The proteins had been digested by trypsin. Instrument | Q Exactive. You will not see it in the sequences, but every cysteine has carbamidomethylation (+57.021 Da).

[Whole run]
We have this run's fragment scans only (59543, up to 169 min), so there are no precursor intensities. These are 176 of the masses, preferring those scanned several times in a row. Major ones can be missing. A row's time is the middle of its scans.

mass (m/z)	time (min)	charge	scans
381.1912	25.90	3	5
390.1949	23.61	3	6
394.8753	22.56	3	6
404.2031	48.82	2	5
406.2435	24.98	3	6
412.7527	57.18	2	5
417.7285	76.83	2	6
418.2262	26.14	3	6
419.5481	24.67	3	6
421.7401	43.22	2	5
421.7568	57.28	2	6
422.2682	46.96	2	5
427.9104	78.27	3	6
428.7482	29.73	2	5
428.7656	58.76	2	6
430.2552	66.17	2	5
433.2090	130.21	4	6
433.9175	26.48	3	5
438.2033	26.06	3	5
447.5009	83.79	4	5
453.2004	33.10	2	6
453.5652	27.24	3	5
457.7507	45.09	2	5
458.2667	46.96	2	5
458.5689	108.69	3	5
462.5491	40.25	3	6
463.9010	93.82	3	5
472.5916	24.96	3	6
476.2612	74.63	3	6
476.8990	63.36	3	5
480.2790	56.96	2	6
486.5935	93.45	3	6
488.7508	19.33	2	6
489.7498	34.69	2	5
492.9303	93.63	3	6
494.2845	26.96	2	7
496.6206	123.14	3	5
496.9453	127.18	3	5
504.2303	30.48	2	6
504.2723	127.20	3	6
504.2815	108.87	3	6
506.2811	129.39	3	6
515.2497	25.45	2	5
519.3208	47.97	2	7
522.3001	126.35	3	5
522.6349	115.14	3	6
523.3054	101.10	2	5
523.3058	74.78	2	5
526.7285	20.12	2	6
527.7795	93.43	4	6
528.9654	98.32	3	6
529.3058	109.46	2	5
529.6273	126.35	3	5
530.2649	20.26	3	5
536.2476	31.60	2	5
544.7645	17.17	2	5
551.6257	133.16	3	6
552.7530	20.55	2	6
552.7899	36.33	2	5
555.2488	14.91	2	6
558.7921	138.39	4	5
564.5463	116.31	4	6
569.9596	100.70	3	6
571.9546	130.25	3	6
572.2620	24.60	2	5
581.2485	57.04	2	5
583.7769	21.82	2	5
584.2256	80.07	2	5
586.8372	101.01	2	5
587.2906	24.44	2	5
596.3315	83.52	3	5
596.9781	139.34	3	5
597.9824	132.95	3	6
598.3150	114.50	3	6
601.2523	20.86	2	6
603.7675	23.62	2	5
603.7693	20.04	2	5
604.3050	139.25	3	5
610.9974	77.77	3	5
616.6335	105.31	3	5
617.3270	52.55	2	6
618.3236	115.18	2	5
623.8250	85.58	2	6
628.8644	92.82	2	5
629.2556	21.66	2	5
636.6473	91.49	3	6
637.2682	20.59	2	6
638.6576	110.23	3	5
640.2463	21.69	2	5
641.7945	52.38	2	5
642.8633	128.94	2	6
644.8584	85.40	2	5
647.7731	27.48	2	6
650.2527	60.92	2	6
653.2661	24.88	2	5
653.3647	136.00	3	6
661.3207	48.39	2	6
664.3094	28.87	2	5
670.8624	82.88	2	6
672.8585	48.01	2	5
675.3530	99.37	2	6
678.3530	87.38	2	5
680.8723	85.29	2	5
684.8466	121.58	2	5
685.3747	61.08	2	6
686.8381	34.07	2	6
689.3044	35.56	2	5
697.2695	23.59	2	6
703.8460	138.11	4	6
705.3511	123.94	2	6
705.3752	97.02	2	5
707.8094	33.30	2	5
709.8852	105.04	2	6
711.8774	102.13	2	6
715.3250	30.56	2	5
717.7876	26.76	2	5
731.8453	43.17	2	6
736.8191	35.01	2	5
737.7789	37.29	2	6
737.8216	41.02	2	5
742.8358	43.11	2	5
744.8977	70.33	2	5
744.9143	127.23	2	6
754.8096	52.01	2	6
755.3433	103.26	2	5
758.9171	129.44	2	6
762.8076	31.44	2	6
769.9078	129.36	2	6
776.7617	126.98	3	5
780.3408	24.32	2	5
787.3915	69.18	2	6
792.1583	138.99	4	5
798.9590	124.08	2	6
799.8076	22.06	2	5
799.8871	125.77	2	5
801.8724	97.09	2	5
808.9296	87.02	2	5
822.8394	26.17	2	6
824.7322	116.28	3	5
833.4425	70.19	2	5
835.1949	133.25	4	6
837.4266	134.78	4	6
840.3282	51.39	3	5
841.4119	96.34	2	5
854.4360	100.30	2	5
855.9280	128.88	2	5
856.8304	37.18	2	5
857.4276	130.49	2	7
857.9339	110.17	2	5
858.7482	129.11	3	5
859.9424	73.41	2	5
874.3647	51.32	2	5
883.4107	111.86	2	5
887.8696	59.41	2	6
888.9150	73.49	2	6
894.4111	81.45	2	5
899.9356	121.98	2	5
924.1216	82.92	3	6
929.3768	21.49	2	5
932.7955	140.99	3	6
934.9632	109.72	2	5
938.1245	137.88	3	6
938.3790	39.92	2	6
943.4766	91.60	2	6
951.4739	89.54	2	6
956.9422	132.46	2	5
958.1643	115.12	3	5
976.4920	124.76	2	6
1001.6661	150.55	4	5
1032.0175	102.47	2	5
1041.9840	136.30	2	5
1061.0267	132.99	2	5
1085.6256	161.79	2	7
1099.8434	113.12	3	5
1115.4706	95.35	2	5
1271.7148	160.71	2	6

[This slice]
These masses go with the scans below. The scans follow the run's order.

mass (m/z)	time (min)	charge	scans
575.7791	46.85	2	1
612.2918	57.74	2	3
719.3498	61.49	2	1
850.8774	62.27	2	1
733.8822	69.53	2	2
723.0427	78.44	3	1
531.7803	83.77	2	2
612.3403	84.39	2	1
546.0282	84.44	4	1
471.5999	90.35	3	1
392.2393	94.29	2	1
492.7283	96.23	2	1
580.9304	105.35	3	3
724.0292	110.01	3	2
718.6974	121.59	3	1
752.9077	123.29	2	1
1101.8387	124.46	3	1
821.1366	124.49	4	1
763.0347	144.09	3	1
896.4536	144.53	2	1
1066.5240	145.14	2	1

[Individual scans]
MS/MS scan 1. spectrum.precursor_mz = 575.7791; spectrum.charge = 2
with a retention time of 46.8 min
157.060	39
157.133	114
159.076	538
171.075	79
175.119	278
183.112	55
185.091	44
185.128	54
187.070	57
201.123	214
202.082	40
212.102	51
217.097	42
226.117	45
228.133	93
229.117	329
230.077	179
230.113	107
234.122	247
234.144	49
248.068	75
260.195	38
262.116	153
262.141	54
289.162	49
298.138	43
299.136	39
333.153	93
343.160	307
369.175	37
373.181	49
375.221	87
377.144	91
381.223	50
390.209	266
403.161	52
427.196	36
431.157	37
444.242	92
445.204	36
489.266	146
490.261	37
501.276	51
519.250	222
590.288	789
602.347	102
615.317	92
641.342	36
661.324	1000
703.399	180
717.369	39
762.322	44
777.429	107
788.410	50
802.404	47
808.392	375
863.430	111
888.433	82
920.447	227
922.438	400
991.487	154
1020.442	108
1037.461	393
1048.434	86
Marked peaks:
y2 +DK 262.141
y4 +QV 489.266
y5 +I 602.347
y6 +T 703.399
y7 +C 863.430
y8 +G 920.447
y9 +A 991.487
b2 +SA 159.076
b3 +A 230.113
b9 888.433
b3-H2O 212.102
Sequence: SAAGCTIQVDK at M+1 (confidence 0.90)

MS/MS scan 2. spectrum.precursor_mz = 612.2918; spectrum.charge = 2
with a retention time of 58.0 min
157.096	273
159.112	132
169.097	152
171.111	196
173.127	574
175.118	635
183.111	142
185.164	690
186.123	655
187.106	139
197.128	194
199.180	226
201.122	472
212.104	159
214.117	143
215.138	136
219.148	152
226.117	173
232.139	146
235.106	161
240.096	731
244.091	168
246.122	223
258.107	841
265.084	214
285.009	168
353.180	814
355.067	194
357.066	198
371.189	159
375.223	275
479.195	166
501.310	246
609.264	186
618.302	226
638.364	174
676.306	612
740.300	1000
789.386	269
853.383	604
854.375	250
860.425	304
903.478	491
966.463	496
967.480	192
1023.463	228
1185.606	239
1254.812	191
Marked peaks:
y1 +R 175.118
y2 +G 232.139
y5 +EM[Oxidation]T 609.264
y6 +M 740.300
y7 +I 853.383
y8 +L 966.463
b2 +EQ 258.107
b3 +L 371.189
y6-CH4SO 676.306
y7-CH4SO 789.386
b2-H2O 240.096
b3-H2O 353.180
Sequence: EQLIMEM[Oxidation]TGR (confidence 0.95)

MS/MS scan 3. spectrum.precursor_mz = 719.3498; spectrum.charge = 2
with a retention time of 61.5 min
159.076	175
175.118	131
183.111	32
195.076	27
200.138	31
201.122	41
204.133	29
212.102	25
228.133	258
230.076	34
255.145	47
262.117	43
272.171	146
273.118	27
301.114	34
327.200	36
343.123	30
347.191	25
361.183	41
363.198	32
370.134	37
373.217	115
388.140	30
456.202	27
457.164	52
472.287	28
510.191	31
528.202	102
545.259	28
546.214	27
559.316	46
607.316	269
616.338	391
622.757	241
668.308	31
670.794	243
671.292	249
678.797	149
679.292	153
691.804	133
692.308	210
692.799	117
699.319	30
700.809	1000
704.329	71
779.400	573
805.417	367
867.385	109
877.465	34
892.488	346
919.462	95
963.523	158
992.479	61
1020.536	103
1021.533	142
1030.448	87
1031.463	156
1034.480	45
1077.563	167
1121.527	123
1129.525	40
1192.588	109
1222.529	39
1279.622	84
Marked peaks:
y1 +R 175.118
y2 +P 272.171
y3 +T 373.217
y4 +V 472.287
y5 +S 559.316
y6 +G 616.338
y7 +Y 779.400
y8 +L 892.488
y9 +A 963.523
y10 +G 1020.536
y11 +G 1077.563
y12 +D 1192.588
y13 +S 1279.622
b2 +SA 159.076
b7 546.214
y2-NH3 255.145
b4-H2O 343.123
b6-H2O 457.164
b7-H2O 528.202
DGG internal 230.076
DGGA internal 301.114
Sequence: SASDGGALYGSVTPR (confidence 0.99)

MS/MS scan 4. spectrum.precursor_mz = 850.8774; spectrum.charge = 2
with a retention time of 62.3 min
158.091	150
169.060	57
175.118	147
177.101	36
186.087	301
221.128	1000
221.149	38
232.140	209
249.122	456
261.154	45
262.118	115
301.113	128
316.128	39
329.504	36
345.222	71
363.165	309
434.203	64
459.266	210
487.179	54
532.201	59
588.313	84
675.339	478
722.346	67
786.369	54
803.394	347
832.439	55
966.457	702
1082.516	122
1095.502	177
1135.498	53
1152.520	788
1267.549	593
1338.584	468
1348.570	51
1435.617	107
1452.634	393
Marked peaks:
y1 +R 175.118
y2 +G 232.140
y3 +L 345.222
y4 +N 459.266
y5 +E 588.313
y6 +S 675.339
y7 +Q 803.394
y8 +Y 966.457
y9 +E 1095.502
y10 +G 1152.520
y11 +D 1267.549
y12 +A 1338.584
y13 +N 1452.634
b2 +TF 249.122
b3 +N 363.165
b4 +A 434.203
y1-NH3 158.091
y7-NH3 786.369
y10-NH3 1135.498
y13-NH3 1435.617
b5-NH3 532.201
a2 221.128
NA internal 186.087
FN internal 262.118
NAD internal 301.113
Sequence: TFNADGEYQSENLGR (confidence 0.99)

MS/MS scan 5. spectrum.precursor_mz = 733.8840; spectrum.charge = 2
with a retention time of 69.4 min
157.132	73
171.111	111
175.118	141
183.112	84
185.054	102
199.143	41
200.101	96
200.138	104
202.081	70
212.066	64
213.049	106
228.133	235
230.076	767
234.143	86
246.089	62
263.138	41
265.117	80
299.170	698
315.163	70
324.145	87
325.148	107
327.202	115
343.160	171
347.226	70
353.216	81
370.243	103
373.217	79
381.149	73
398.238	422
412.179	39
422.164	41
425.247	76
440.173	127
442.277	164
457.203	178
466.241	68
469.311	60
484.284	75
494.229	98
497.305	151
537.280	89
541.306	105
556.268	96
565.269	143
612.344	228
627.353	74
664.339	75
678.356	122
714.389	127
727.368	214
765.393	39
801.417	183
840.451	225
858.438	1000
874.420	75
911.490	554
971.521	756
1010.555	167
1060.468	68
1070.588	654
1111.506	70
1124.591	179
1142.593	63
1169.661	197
Marked peaks:
y2 +SK 234.143
y3 +I 347.226
y4 +H 484.284
y5 +G 541.306
y6 +A 612.344
y7 +D 727.368
y8 +I 840.451
y9 +A 911.490
y10 +V 1010.555
y11 +N 1124.591
b2 +DN 230.076
b3 +L 343.160
b4 +N 457.203
b5 +V 556.268
b2-H2O 212.066
b2-NH3 213.049
b3-H2O 325.148
b4-NH3 440.173
a2 202.081
a3 315.163
LNV internal 327.202
DAGH internal 381.149
LNVA internal 398.238
Sequence: DNLNVAIDAGHISK (confidence 0.99)

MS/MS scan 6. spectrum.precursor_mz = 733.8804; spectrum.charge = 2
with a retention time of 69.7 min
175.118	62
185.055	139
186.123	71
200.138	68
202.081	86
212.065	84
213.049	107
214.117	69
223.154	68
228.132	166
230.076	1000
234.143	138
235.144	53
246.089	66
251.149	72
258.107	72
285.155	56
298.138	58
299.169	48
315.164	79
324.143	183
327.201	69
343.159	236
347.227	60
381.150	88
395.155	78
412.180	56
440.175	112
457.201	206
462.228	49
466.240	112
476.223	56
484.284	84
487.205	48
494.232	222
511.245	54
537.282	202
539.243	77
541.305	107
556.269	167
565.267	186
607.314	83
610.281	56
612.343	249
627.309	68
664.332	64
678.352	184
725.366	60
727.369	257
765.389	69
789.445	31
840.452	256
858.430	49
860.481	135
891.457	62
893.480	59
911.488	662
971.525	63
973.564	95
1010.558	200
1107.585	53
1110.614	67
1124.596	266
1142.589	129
The same precursor as scan 5 and at about the same time. Recurring here: that scan's y4, y5, y6, y7, y8, y9, y10 and y11.
Marked peaks:
y2 +SK 234.143
y3 +I 347.227
y4 +H 484.284
y5 +G 541.305
y6 +A 612.343
y7 +D 727.369
y8 +I 840.452
y9 +A 911.488
y10 +V 1010.558
y11 +N 1124.596
b2 +DN 230.076
b3 +L 343.159
b4 +N 457.201
b5 +V 556.269
b6 +A 627.309
y9-H2O 893.480
b2-H2O 212.065
b2-NH3 213.049
b4-NH3 440.175
b5-NH3 539.243
b6-NH3 610.281
a2 202.081
a3 315.164
precursor-NH3^2 725.366
NV-CO internal 186.123
NL-CO internal 200.138
NV internal 214.117
HI-CO internal 223.154
NL internal 228.132
HI internal 251.149
NVA internal 285.155
LNV internal 327.201
DAGH internal 381.150
Sequence: DNLNVAIDAGHISK (confidence 0.99)

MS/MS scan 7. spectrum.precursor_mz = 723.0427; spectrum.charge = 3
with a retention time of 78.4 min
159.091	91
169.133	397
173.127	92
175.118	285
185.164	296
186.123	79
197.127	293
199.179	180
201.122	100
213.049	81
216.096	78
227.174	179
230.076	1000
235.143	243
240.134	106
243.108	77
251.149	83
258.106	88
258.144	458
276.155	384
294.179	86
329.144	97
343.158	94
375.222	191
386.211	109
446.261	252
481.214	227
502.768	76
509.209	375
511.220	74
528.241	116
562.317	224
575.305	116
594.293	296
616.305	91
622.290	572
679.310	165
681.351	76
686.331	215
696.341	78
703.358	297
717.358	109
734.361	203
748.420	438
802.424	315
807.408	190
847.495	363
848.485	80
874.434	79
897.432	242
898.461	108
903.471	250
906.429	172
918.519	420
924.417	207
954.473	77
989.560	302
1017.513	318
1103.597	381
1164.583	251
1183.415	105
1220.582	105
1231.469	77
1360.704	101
Marked peaks:
y2 +EK 276.155
y3 +V 375.222
y4 +A 446.261
y5 +E 575.305
y6 +Q 703.358
y7 +V 802.424
y8 +T 903.471
y9 +N 1017.513
y10 +F 1164.583
y12 +PV 1360.704
b3 +GGQ 243.108
b5 +EH 509.209
b6 +L 622.290
b7 +G 679.310
b8 +K 807.408
y2-H2O 258.144
y6-NH3 686.331
a5 481.214
a6 594.293
precursor-NH3^3 717.358
QEA internal 329.144
Sequence: GGQEHLGKPVFNTVQEAVEK (confidence 0.99)

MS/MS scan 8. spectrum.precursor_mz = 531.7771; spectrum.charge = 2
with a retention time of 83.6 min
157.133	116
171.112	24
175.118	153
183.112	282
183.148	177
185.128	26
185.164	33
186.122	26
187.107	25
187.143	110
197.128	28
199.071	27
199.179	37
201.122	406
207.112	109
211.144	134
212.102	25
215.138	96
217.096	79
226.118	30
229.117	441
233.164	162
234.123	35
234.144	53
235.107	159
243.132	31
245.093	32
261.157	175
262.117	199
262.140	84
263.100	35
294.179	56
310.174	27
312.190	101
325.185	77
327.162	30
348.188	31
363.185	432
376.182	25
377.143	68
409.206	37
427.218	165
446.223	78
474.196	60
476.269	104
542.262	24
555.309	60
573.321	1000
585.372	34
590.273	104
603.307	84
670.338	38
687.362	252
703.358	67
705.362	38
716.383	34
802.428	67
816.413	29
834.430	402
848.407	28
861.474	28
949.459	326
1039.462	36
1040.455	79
Marked peaks:
y2 +DK 262.140
y3 +T 363.185
y4 +I 476.269
y5 +P 573.321
y6 +N 687.362
y7 +F 834.430
y8 +D 949.459
b2 +LD 229.117
b3 +F 376.182
y5-H2O 555.309
y6-NH3 670.338
y7-H2O 816.413
y7-NH3^2 409.206
a2 201.122
a3 348.188
PI-CO internal 183.148
IT-CO internal 187.143
IT-H2O internal 197.128
PI internal 211.144
NP internal 212.102
IT internal 215.138
FN-CO internal 234.123
DF-CO internal 235.107
FN internal 262.117
DF internal 263.100
PIT-H2O internal 294.179
PIT internal 312.190
NPI internal 325.185
DFN internal 377.143
PITD internal 427.218
DFNP internal 474.196
Sequence: LDFNPITDK (confidence 0.99)

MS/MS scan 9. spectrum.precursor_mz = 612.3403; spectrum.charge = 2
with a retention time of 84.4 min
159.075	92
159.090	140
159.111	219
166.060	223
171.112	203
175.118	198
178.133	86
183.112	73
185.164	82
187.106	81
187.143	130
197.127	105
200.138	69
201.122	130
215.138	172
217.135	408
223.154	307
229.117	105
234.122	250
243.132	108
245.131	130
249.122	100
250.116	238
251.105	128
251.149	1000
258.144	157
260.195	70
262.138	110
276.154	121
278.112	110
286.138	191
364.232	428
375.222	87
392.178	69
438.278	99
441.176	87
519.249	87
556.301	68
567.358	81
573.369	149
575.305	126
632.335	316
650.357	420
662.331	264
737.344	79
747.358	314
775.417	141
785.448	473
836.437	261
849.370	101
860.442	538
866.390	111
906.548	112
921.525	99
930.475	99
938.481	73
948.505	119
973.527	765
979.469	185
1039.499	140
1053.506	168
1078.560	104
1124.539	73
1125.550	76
Marked peaks:
y1 +R 175.118
y5 519.249
y6 +L 632.335
y7 +D 747.358
y8 +I 860.442
y9 +L 973.527
b2 +LH 251.149
b3 +L 364.232
a2 223.154
Sequence: LHLIDLAGSER (confidence 0.99)

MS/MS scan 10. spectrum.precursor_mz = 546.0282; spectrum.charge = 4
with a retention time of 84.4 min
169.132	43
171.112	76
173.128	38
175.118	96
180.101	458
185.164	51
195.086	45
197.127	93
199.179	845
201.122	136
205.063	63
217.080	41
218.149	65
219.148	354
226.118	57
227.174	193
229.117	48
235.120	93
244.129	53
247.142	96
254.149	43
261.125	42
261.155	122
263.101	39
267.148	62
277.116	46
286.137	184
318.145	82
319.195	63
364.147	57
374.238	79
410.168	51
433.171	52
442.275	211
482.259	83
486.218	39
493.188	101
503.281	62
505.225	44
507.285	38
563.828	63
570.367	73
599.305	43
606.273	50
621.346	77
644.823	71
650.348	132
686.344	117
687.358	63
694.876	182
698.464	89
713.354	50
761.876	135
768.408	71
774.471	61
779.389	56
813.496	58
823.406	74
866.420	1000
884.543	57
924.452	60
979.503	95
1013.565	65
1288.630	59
Marked peaks:
y2 +AK 218.149
y3 +T 319.195
y4 +Y 482.259
y6 +GF 686.344
y7 +H 823.406
y8 +T 924.452
y12 1288.630
y12^2 644.823
y13^2 +H 713.354
y14^2 +P 761.876
b2 +IM[Oxidation] 261.125
b3 +G 318.145
y2-NH3 201.122
b2-CH4SO 197.127
b3-CH4SO 254.149
Sequence: IM[Oxidation]GLDLPHGGHLTHGFYTAK (confidence 0.90)

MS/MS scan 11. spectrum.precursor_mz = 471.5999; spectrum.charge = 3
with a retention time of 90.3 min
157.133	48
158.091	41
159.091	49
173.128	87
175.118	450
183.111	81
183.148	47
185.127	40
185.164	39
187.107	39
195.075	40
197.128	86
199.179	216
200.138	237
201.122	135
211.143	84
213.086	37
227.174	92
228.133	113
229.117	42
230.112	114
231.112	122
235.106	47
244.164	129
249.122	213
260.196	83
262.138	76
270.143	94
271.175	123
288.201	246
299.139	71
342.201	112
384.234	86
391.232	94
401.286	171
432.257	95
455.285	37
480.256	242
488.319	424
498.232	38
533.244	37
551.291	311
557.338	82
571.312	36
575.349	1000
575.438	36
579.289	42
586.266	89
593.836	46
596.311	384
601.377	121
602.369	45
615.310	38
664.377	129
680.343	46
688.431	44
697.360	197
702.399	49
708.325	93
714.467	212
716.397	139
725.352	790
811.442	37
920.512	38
Marked peaks:
y1 +R 175.118
y2 +I 288.201
y3 +I 401.286
y4 +S 488.319
y5 +S 575.349
y6 +I 688.431
b2 +NI 228.133
b3 +R 384.234
b5 +PD 596.311
b6 +E 725.352
y1-NH3 158.091
y2-NH3 271.175
y5-H2O 557.338
b5-NH3 579.289
b6-NH3 708.325
a2 200.138
a6 697.360
IS-CO internal 173.128
IS-H2O internal 183.111
II-CO internal 199.179
IS internal 201.122
PD internal 213.086
II internal 227.174
RPDE internal 498.232
Sequence: NIRPDEISSIIR (confidence 0.99)

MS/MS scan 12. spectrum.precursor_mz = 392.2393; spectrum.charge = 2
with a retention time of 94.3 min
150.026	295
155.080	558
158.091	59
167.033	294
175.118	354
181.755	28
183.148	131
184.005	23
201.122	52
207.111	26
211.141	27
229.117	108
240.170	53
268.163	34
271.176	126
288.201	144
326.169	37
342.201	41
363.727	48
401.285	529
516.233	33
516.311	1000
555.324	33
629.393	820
Marked peaks:
y1 +R 175.118
y2 +L 288.201
y3 +I 401.285
y4 +D 516.311
y5 +L 629.393
y6^2 +P 363.727
b2 +GP 155.080
b3 +L 268.163
y1-NH3 158.091
y2-NH3 271.176
a3 240.170
PL-CO internal 183.148
LD-CO internal 201.122
PL internal 211.141
LD internal 229.117
PLD internal 326.169
LDI internal 342.201
Sequence: GPLDILR (confidence 0.98)

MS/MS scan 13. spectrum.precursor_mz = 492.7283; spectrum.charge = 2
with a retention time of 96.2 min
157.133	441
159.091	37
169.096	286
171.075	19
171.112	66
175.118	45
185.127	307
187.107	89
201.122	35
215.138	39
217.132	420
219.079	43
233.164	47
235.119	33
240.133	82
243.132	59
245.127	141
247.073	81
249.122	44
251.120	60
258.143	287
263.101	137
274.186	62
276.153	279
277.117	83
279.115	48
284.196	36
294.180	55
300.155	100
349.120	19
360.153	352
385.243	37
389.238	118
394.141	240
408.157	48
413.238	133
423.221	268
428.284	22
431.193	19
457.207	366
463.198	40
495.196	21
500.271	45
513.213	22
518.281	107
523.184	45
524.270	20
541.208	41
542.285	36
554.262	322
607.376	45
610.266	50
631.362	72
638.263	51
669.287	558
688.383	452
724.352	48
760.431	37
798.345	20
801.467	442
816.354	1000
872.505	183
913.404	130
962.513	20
Marked peaks:
y2 +EK 276.153
y3 +F 423.221
y4 +M 554.262
y5 +D 669.287
y6 +F 816.354
y7 +P 913.404
y7^2 457.207
b2 +AP 169.096
b4 +FD 431.193
y2-H2O 258.143
y6-H2O 798.345
PFD internal 360.153
FDM internal 394.141
MFE internal 408.157
DMFE internal 523.184
FDMF internal 541.208
PFDMF internal 638.263
Sequence: APFDMFEK (confidence 0.99)

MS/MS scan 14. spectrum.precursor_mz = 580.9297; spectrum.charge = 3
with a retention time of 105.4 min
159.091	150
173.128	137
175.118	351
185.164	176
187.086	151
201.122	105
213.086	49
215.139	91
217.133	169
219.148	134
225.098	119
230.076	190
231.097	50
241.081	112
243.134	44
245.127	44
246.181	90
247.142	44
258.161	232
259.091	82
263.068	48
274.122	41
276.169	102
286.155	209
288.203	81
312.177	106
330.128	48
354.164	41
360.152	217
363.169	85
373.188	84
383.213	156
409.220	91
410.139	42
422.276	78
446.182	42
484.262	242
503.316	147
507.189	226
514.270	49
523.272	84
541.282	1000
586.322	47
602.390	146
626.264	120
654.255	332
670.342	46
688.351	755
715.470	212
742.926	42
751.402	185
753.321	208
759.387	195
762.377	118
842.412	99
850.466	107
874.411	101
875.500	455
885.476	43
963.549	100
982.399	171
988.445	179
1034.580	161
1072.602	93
Marked peaks:
y1 +R 175.118
y2 +H 312.177
y3 +A 383.213
y4 +T 484.262
y5 +G 541.282
y6 +F 688.351
y7 +A 759.387
y8 +D 874.411
y9 +N 988.445
b2 +PF 245.127
b3 +D 360.152
b5 +MY 654.255
b6 +V 753.321
b8 +ND 982.399
y5-H2O 523.272
y6-H2O 670.342
a2 217.133
a5 626.264
ND internal 230.076
DMY internal 410.139
Sequence: PFDMYVNDAFGTAHR (confidence 0.99)

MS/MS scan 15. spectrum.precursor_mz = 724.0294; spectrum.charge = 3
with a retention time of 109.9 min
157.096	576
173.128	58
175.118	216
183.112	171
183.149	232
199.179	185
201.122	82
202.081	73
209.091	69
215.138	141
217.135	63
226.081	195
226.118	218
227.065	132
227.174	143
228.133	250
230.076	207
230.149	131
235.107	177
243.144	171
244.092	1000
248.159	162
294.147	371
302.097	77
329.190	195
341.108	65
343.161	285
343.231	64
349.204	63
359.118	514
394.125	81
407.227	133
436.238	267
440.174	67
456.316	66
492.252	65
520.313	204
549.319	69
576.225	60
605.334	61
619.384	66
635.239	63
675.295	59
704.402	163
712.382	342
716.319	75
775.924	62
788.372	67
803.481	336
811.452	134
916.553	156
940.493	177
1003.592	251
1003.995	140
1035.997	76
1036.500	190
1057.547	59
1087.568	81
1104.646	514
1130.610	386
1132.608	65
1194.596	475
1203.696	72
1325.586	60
Marked peaks:
y2 +M[Oxidation]K 294.147
y3 +L 407.227
y4 +L 520.313
y5 +V 619.384
y10 1194.596
y18^2 1035.997
b2 +VG 157.096
b3 +A 228.133
b4 +D 343.161
y2-CH4SO 230.149
y3-CH4SO 343.231
y4-CH4SO 456.316
y10-CH4SO 1130.610
y18-CH4SO^2 1003.995
b5-H2O 440.174
b7-H2O 716.319
ADD internal 302.097
GADD internal 359.118
DDY internal 394.125
PFDSE internal 576.225
PFDSEV internal 675.295
Sequence: VGADDYLNKPFDSEVLLM[Oxidation]K (confidence 0.99)
Likely interfering peptide: DQVTSIVVLYGPR, charge 2, m/z 723.90; its peaks: y1 175.118, b2 244.092, y3 329.190, y4 492.252, y5 605.334, y6 704.402, y8 916.553, y9 1003.592, y11 1203.696

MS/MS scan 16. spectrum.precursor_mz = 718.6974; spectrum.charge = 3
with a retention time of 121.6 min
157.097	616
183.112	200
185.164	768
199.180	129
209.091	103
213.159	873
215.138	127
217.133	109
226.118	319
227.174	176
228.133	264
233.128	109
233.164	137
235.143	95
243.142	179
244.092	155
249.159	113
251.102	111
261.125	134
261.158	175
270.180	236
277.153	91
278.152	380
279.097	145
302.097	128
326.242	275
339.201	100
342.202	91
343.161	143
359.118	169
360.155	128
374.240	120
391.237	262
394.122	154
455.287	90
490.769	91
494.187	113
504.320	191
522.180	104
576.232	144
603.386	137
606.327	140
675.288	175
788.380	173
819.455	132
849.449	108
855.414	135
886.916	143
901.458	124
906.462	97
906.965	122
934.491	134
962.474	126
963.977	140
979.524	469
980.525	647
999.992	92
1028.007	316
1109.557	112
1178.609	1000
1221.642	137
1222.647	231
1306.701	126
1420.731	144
Relative to scan 15, this peptide measures about 16.00 Da lighter. The peaks in common include that scan's b2, b3 and b4. Moved by the same mass: scan 15's y2 to 278.152, y3 to 391.237, y4 to 504.320, y5 to 603.386, y10 to 1178.609.
Marked peaks:
y2 +MK 278.152
y3 +L 391.237
y4 +L 504.320
y5 +V 603.386
y7 +SE 819.455
y8 +D 934.491
y10 +PF 1178.609
y11 +K 1306.701
y15^2 906.462
y16^2 +D 963.977
y18^2 +GA 1028.007
b2 +VG 157.097
b3 +A 228.133
b4 +D 343.161
y2-NH3 261.125
GAD internal 244.092
ADD internal 302.097
VLL internal 326.242
EVL internal 342.202
GADD internal 359.118
PFD internal 360.155
DDY internal 394.122
EVLL internal 455.287
PFDSE internal 576.232
y15^2 iso1 906.965
Sequence: VGADDYLNKPFDSEVLLMK (confidence 0.99)

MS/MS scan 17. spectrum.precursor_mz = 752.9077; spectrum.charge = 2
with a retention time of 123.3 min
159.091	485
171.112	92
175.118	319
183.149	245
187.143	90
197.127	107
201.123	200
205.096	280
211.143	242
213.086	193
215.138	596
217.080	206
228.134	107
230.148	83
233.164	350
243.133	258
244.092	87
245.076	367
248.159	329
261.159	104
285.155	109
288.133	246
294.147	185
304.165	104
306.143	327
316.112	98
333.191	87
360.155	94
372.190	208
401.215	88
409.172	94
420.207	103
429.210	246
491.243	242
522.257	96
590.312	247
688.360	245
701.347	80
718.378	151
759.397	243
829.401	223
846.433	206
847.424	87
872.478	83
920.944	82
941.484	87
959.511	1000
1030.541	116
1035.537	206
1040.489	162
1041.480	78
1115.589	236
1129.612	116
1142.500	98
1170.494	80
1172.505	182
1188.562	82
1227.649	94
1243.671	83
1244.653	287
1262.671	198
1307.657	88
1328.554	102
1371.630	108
Marked peaks:
y2 +TK 248.159
y4 +GD 420.207
y5 +A 491.243
y6 +V 590.312
y8 +QQ 846.433
y9 +L 959.511
y12 +FGV 1262.671
b2 +EL 243.133
y2-H2O 230.148
y7-NH3 701.347
y8-NH3 829.401
y12-H2O 1244.653
b3-H2O 372.190
b4-H2O 429.210
a2 215.138
VAG internal 228.134
AGD internal 244.092
FGV internal 304.165
Sequence: ELFGVLQQVAGDTK (confidence 0.90)

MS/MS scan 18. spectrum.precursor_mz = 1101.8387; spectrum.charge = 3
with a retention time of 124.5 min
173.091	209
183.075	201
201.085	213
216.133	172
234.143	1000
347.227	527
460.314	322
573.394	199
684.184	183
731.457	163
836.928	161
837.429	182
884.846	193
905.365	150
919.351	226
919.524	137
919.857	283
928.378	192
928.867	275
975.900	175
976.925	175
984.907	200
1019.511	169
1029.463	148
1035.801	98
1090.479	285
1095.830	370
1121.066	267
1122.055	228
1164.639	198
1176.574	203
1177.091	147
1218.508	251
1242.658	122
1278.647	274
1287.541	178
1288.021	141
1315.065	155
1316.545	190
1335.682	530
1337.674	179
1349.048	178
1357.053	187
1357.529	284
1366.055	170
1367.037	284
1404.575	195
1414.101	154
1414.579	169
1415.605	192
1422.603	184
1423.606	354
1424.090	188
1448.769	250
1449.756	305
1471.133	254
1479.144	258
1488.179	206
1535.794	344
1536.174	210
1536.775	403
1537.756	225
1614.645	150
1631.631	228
Marked peaks:
y2 +SK 234.143
y3 +I 347.227
y4 +L 460.314
y5 +L 573.394
y7 +GT 731.457
y9 +GM 919.524
b2 +EA 201.085
b27^2 1366.055
b28^2 +L 1422.603
b29^2 +L 1479.144
y2-H2O 216.133
b2-H2O 183.075
b27-H2O^2 1357.053
b27-NH3^2 1357.529
a2 173.091
precursor-H2O^3 1095.830
Sequence: EAESCDCLQGFQISHSLGGGTGAGMGTLLISK and a sodium ion in place of a proton (+21.982 Da), position not fixed by the fragments (confidence 0.40)

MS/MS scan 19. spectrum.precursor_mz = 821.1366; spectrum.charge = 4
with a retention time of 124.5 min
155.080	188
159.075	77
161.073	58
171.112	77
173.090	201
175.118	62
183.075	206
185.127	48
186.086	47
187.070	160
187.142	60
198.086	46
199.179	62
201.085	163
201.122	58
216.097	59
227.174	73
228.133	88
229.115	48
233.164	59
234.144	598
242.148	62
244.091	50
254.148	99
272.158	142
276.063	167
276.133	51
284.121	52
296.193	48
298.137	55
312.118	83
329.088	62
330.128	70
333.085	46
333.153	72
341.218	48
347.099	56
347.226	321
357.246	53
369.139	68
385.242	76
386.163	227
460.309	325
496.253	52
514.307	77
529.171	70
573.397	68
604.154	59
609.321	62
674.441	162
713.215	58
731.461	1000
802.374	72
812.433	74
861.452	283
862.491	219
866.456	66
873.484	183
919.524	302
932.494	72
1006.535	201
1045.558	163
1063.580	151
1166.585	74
Marked peaks:
y2 +SK 234.144
y3 +I 347.226
y4 +L 460.309
y5 +L 573.397
y6 +T 674.441
y7 +G 731.461
y9 +GM 919.524
b2 +EA 201.085
b3 +E 330.128
b2-H2O 183.075
b3-H2O 312.118
a2 173.090
GT internal 159.075
LG internal 171.112
QG internal 186.086
GGT-H2O internal 198.086
LL-CO internal 199.179
IS internal 201.122
GGT internal 216.097
LL internal 227.174
LGG internal 228.133
LQ internal 242.148
GTL-H2O internal 254.148
GTL internal 272.158
CD internal 276.063
FQ internal 276.133
QGF internal 333.153
GTLL internal 385.242
Sequence: EAESCDCLQGFQISHSLGGGTGAGMGTLLISK (confidence 0.90)

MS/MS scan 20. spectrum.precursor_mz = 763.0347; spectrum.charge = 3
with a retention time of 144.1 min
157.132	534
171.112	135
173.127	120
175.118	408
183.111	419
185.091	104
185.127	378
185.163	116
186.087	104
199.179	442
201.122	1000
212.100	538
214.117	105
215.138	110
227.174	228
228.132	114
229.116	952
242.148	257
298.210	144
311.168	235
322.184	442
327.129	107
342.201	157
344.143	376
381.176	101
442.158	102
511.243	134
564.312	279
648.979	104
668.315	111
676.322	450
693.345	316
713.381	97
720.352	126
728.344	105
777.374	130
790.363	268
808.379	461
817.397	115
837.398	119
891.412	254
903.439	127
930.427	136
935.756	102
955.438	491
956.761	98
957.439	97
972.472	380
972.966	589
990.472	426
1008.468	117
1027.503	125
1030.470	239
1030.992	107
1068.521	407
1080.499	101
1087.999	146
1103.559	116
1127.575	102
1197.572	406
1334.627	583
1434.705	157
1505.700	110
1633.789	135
Marked peaks:
y1 +R 175.118
y2 +F 322.184
y4 +LE 564.312
y5 +E 693.345
y6 +D 808.379
y7 +F 955.438
y8 +I 1068.521
y9 +E 1197.572
y10 +H 1334.627
y13 +EAV 1633.789
y13^2 817.397
y16^2 +PNV 972.472
b2 +LD 229.116
b3 +D 344.143
y5-NH3 676.322
y6-H2O 790.363
a2 201.122
AV internal 171.112
PN internal 212.100
NV internal 214.117
PNV internal 311.168
DPN internal 327.129
PNVEA internal 511.243
y16^2 iso1 972.966
Sequence: LDDPNVEAVHEIFDELEFR (confidence 0.99)

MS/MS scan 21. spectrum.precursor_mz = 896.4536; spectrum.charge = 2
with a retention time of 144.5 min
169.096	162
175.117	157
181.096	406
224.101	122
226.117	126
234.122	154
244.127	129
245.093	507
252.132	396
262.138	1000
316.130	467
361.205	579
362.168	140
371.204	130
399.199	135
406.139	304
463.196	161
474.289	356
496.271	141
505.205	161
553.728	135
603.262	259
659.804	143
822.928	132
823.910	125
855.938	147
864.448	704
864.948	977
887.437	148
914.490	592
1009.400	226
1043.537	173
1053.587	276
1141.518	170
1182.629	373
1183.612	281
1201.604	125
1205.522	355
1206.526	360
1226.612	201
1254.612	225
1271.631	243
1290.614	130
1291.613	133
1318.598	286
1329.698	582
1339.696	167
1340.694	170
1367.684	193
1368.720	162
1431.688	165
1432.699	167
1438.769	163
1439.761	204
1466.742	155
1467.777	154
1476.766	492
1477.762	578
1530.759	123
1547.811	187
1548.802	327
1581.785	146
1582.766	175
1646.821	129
Marked peaks:
y2 +DK 262.138
y3 +V 361.205
y4 +L 474.289
y10 1182.629
y11 +F 1329.698
y12 +F 1476.766
y13 +A 1547.811
y14^2 +P 822.928
b2 +M[Oxidation]P 245.093
b3 +A 316.130
b4 +F 463.196
b8 1009.400
b10 +PV 1205.522
b11 +I 1318.598
b12 +L 1431.688
b13 +V 1530.759
y2-H2O 244.127
b2-CH4SO 181.096
b3-CH4SO 252.132
b4-CH4SO 399.199
b10-CH4SO 1141.518
b11-CH4SO 1254.612
b12-CH4SO 1367.684
b14-CH4SO 1581.785
a11 1290.614
precursor-CH4SO^2 864.448
precursor-H2O^2 887.437
precursor-CH4SO^2 iso1 864.948
b10 iso1 1206.526
a11 iso1 1291.613
b12 iso1 1432.699
y12 iso1 1477.762
y13 iso1 1548.802
Sequence: M[Oxidation]PAFFETFPVILVDK + a sodium ion in place of a proton (+21.982 Da) (site open) (confidence 0.90)

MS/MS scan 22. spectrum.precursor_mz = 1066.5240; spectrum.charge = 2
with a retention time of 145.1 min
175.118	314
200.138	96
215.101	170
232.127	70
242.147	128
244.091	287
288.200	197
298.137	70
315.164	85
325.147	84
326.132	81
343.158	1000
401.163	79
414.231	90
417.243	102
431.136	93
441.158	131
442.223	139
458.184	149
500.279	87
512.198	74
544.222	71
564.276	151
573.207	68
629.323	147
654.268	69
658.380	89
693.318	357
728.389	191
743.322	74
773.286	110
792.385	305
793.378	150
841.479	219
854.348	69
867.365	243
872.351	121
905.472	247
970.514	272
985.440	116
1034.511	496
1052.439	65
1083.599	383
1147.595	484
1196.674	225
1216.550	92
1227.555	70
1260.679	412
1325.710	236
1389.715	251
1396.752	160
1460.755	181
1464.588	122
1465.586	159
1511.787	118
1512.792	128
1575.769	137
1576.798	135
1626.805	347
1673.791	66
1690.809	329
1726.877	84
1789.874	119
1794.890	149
Marked peaks:
y1 +R 175.118
y2 +I 288.200
y3 +E 417.243
y4 +M[Oxidation] 564.276
y5 +E 693.318
y6 +V 792.385
y7 +L 905.472
y8 +E 1034.511
y9 +L 1147.595
y10 +L 1260.679
y11 +E 1389.715
y12 +A 1460.755
y13 +D 1575.769
y14 +D 1690.809
y15 +V 1789.874
b2 +VD 215.101
b3 +Q 343.158
b4 +V 442.223
b8 872.351
b9 +L 985.440
b11 +LE 1227.555
y4-CH4SO 500.279
y5-CH4SO 629.323
y6-CH4SO 728.389
y8-CH4SO 970.514
y9-CH4SO 1083.599
y10-CH4SO 1196.674
y12-CH4SO 1396.752
y13-CH4SO 1511.787
y14-CH4SO 1626.805
y14-NH3 1673.791
b3-H2O 325.147
b3-NH3 326.132
b6-H2O 654.268
b8-H2O 854.348
a3 315.164
a4 414.231
DQ internal 244.091
VDDA internal 401.163
DDAE internal 431.136
DQVD internal 458.184
y13-CH4SO iso1 1512.792
Sequence: VDQVDDAELLELVEM[Oxidation]EIR (confidence 0.99)

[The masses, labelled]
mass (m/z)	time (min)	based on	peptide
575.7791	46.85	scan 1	SAAGCTIQVDK at M+1
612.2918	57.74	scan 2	EQLIMEM[Oxidation]TGR
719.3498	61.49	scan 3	SASDGGALYGSVTPR
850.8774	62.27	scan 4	TFNADGEYQSENLGR
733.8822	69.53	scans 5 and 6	DNLNVAIDAGHISK
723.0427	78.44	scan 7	GGQEHLGKPVFNTVQEAVEK
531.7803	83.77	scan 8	LDFNPITDK
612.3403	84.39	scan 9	LHLIDLAGSER
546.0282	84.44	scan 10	IM[Oxidation]GLDLPHGGHLTHGFYTAK
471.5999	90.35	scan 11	NIRPDEISSIIR
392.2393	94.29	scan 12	GPLDILR
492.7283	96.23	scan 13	APFDMFEK
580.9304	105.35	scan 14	PFDMYVNDAFGTAHR
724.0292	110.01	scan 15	VGADDYLNKPFDSEVLLM[Oxidation]K
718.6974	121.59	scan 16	VGADDYLNKPFDSEVLLMK
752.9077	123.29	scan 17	ELFGVLQQVAGDTK
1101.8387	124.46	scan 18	EAESCDCLQGFQISHSLGGGTGAGMGTLLISK, carrying a sodium ion in place of a proton (+21.982 Da) at an undetermined site (only a guess)
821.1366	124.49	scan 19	EAESCDCLQGFQISHSLGGGTGAGMGTLLISK
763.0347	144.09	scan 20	LDDPNVEAVHEIFDELEFR
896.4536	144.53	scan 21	M[Oxidation]PAFFETFPVILVDK plus a sodium ion in place of a proton (+21.982 Da), site not determined
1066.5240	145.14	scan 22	VDQVDDAELLELVEM[Oxidation]EIR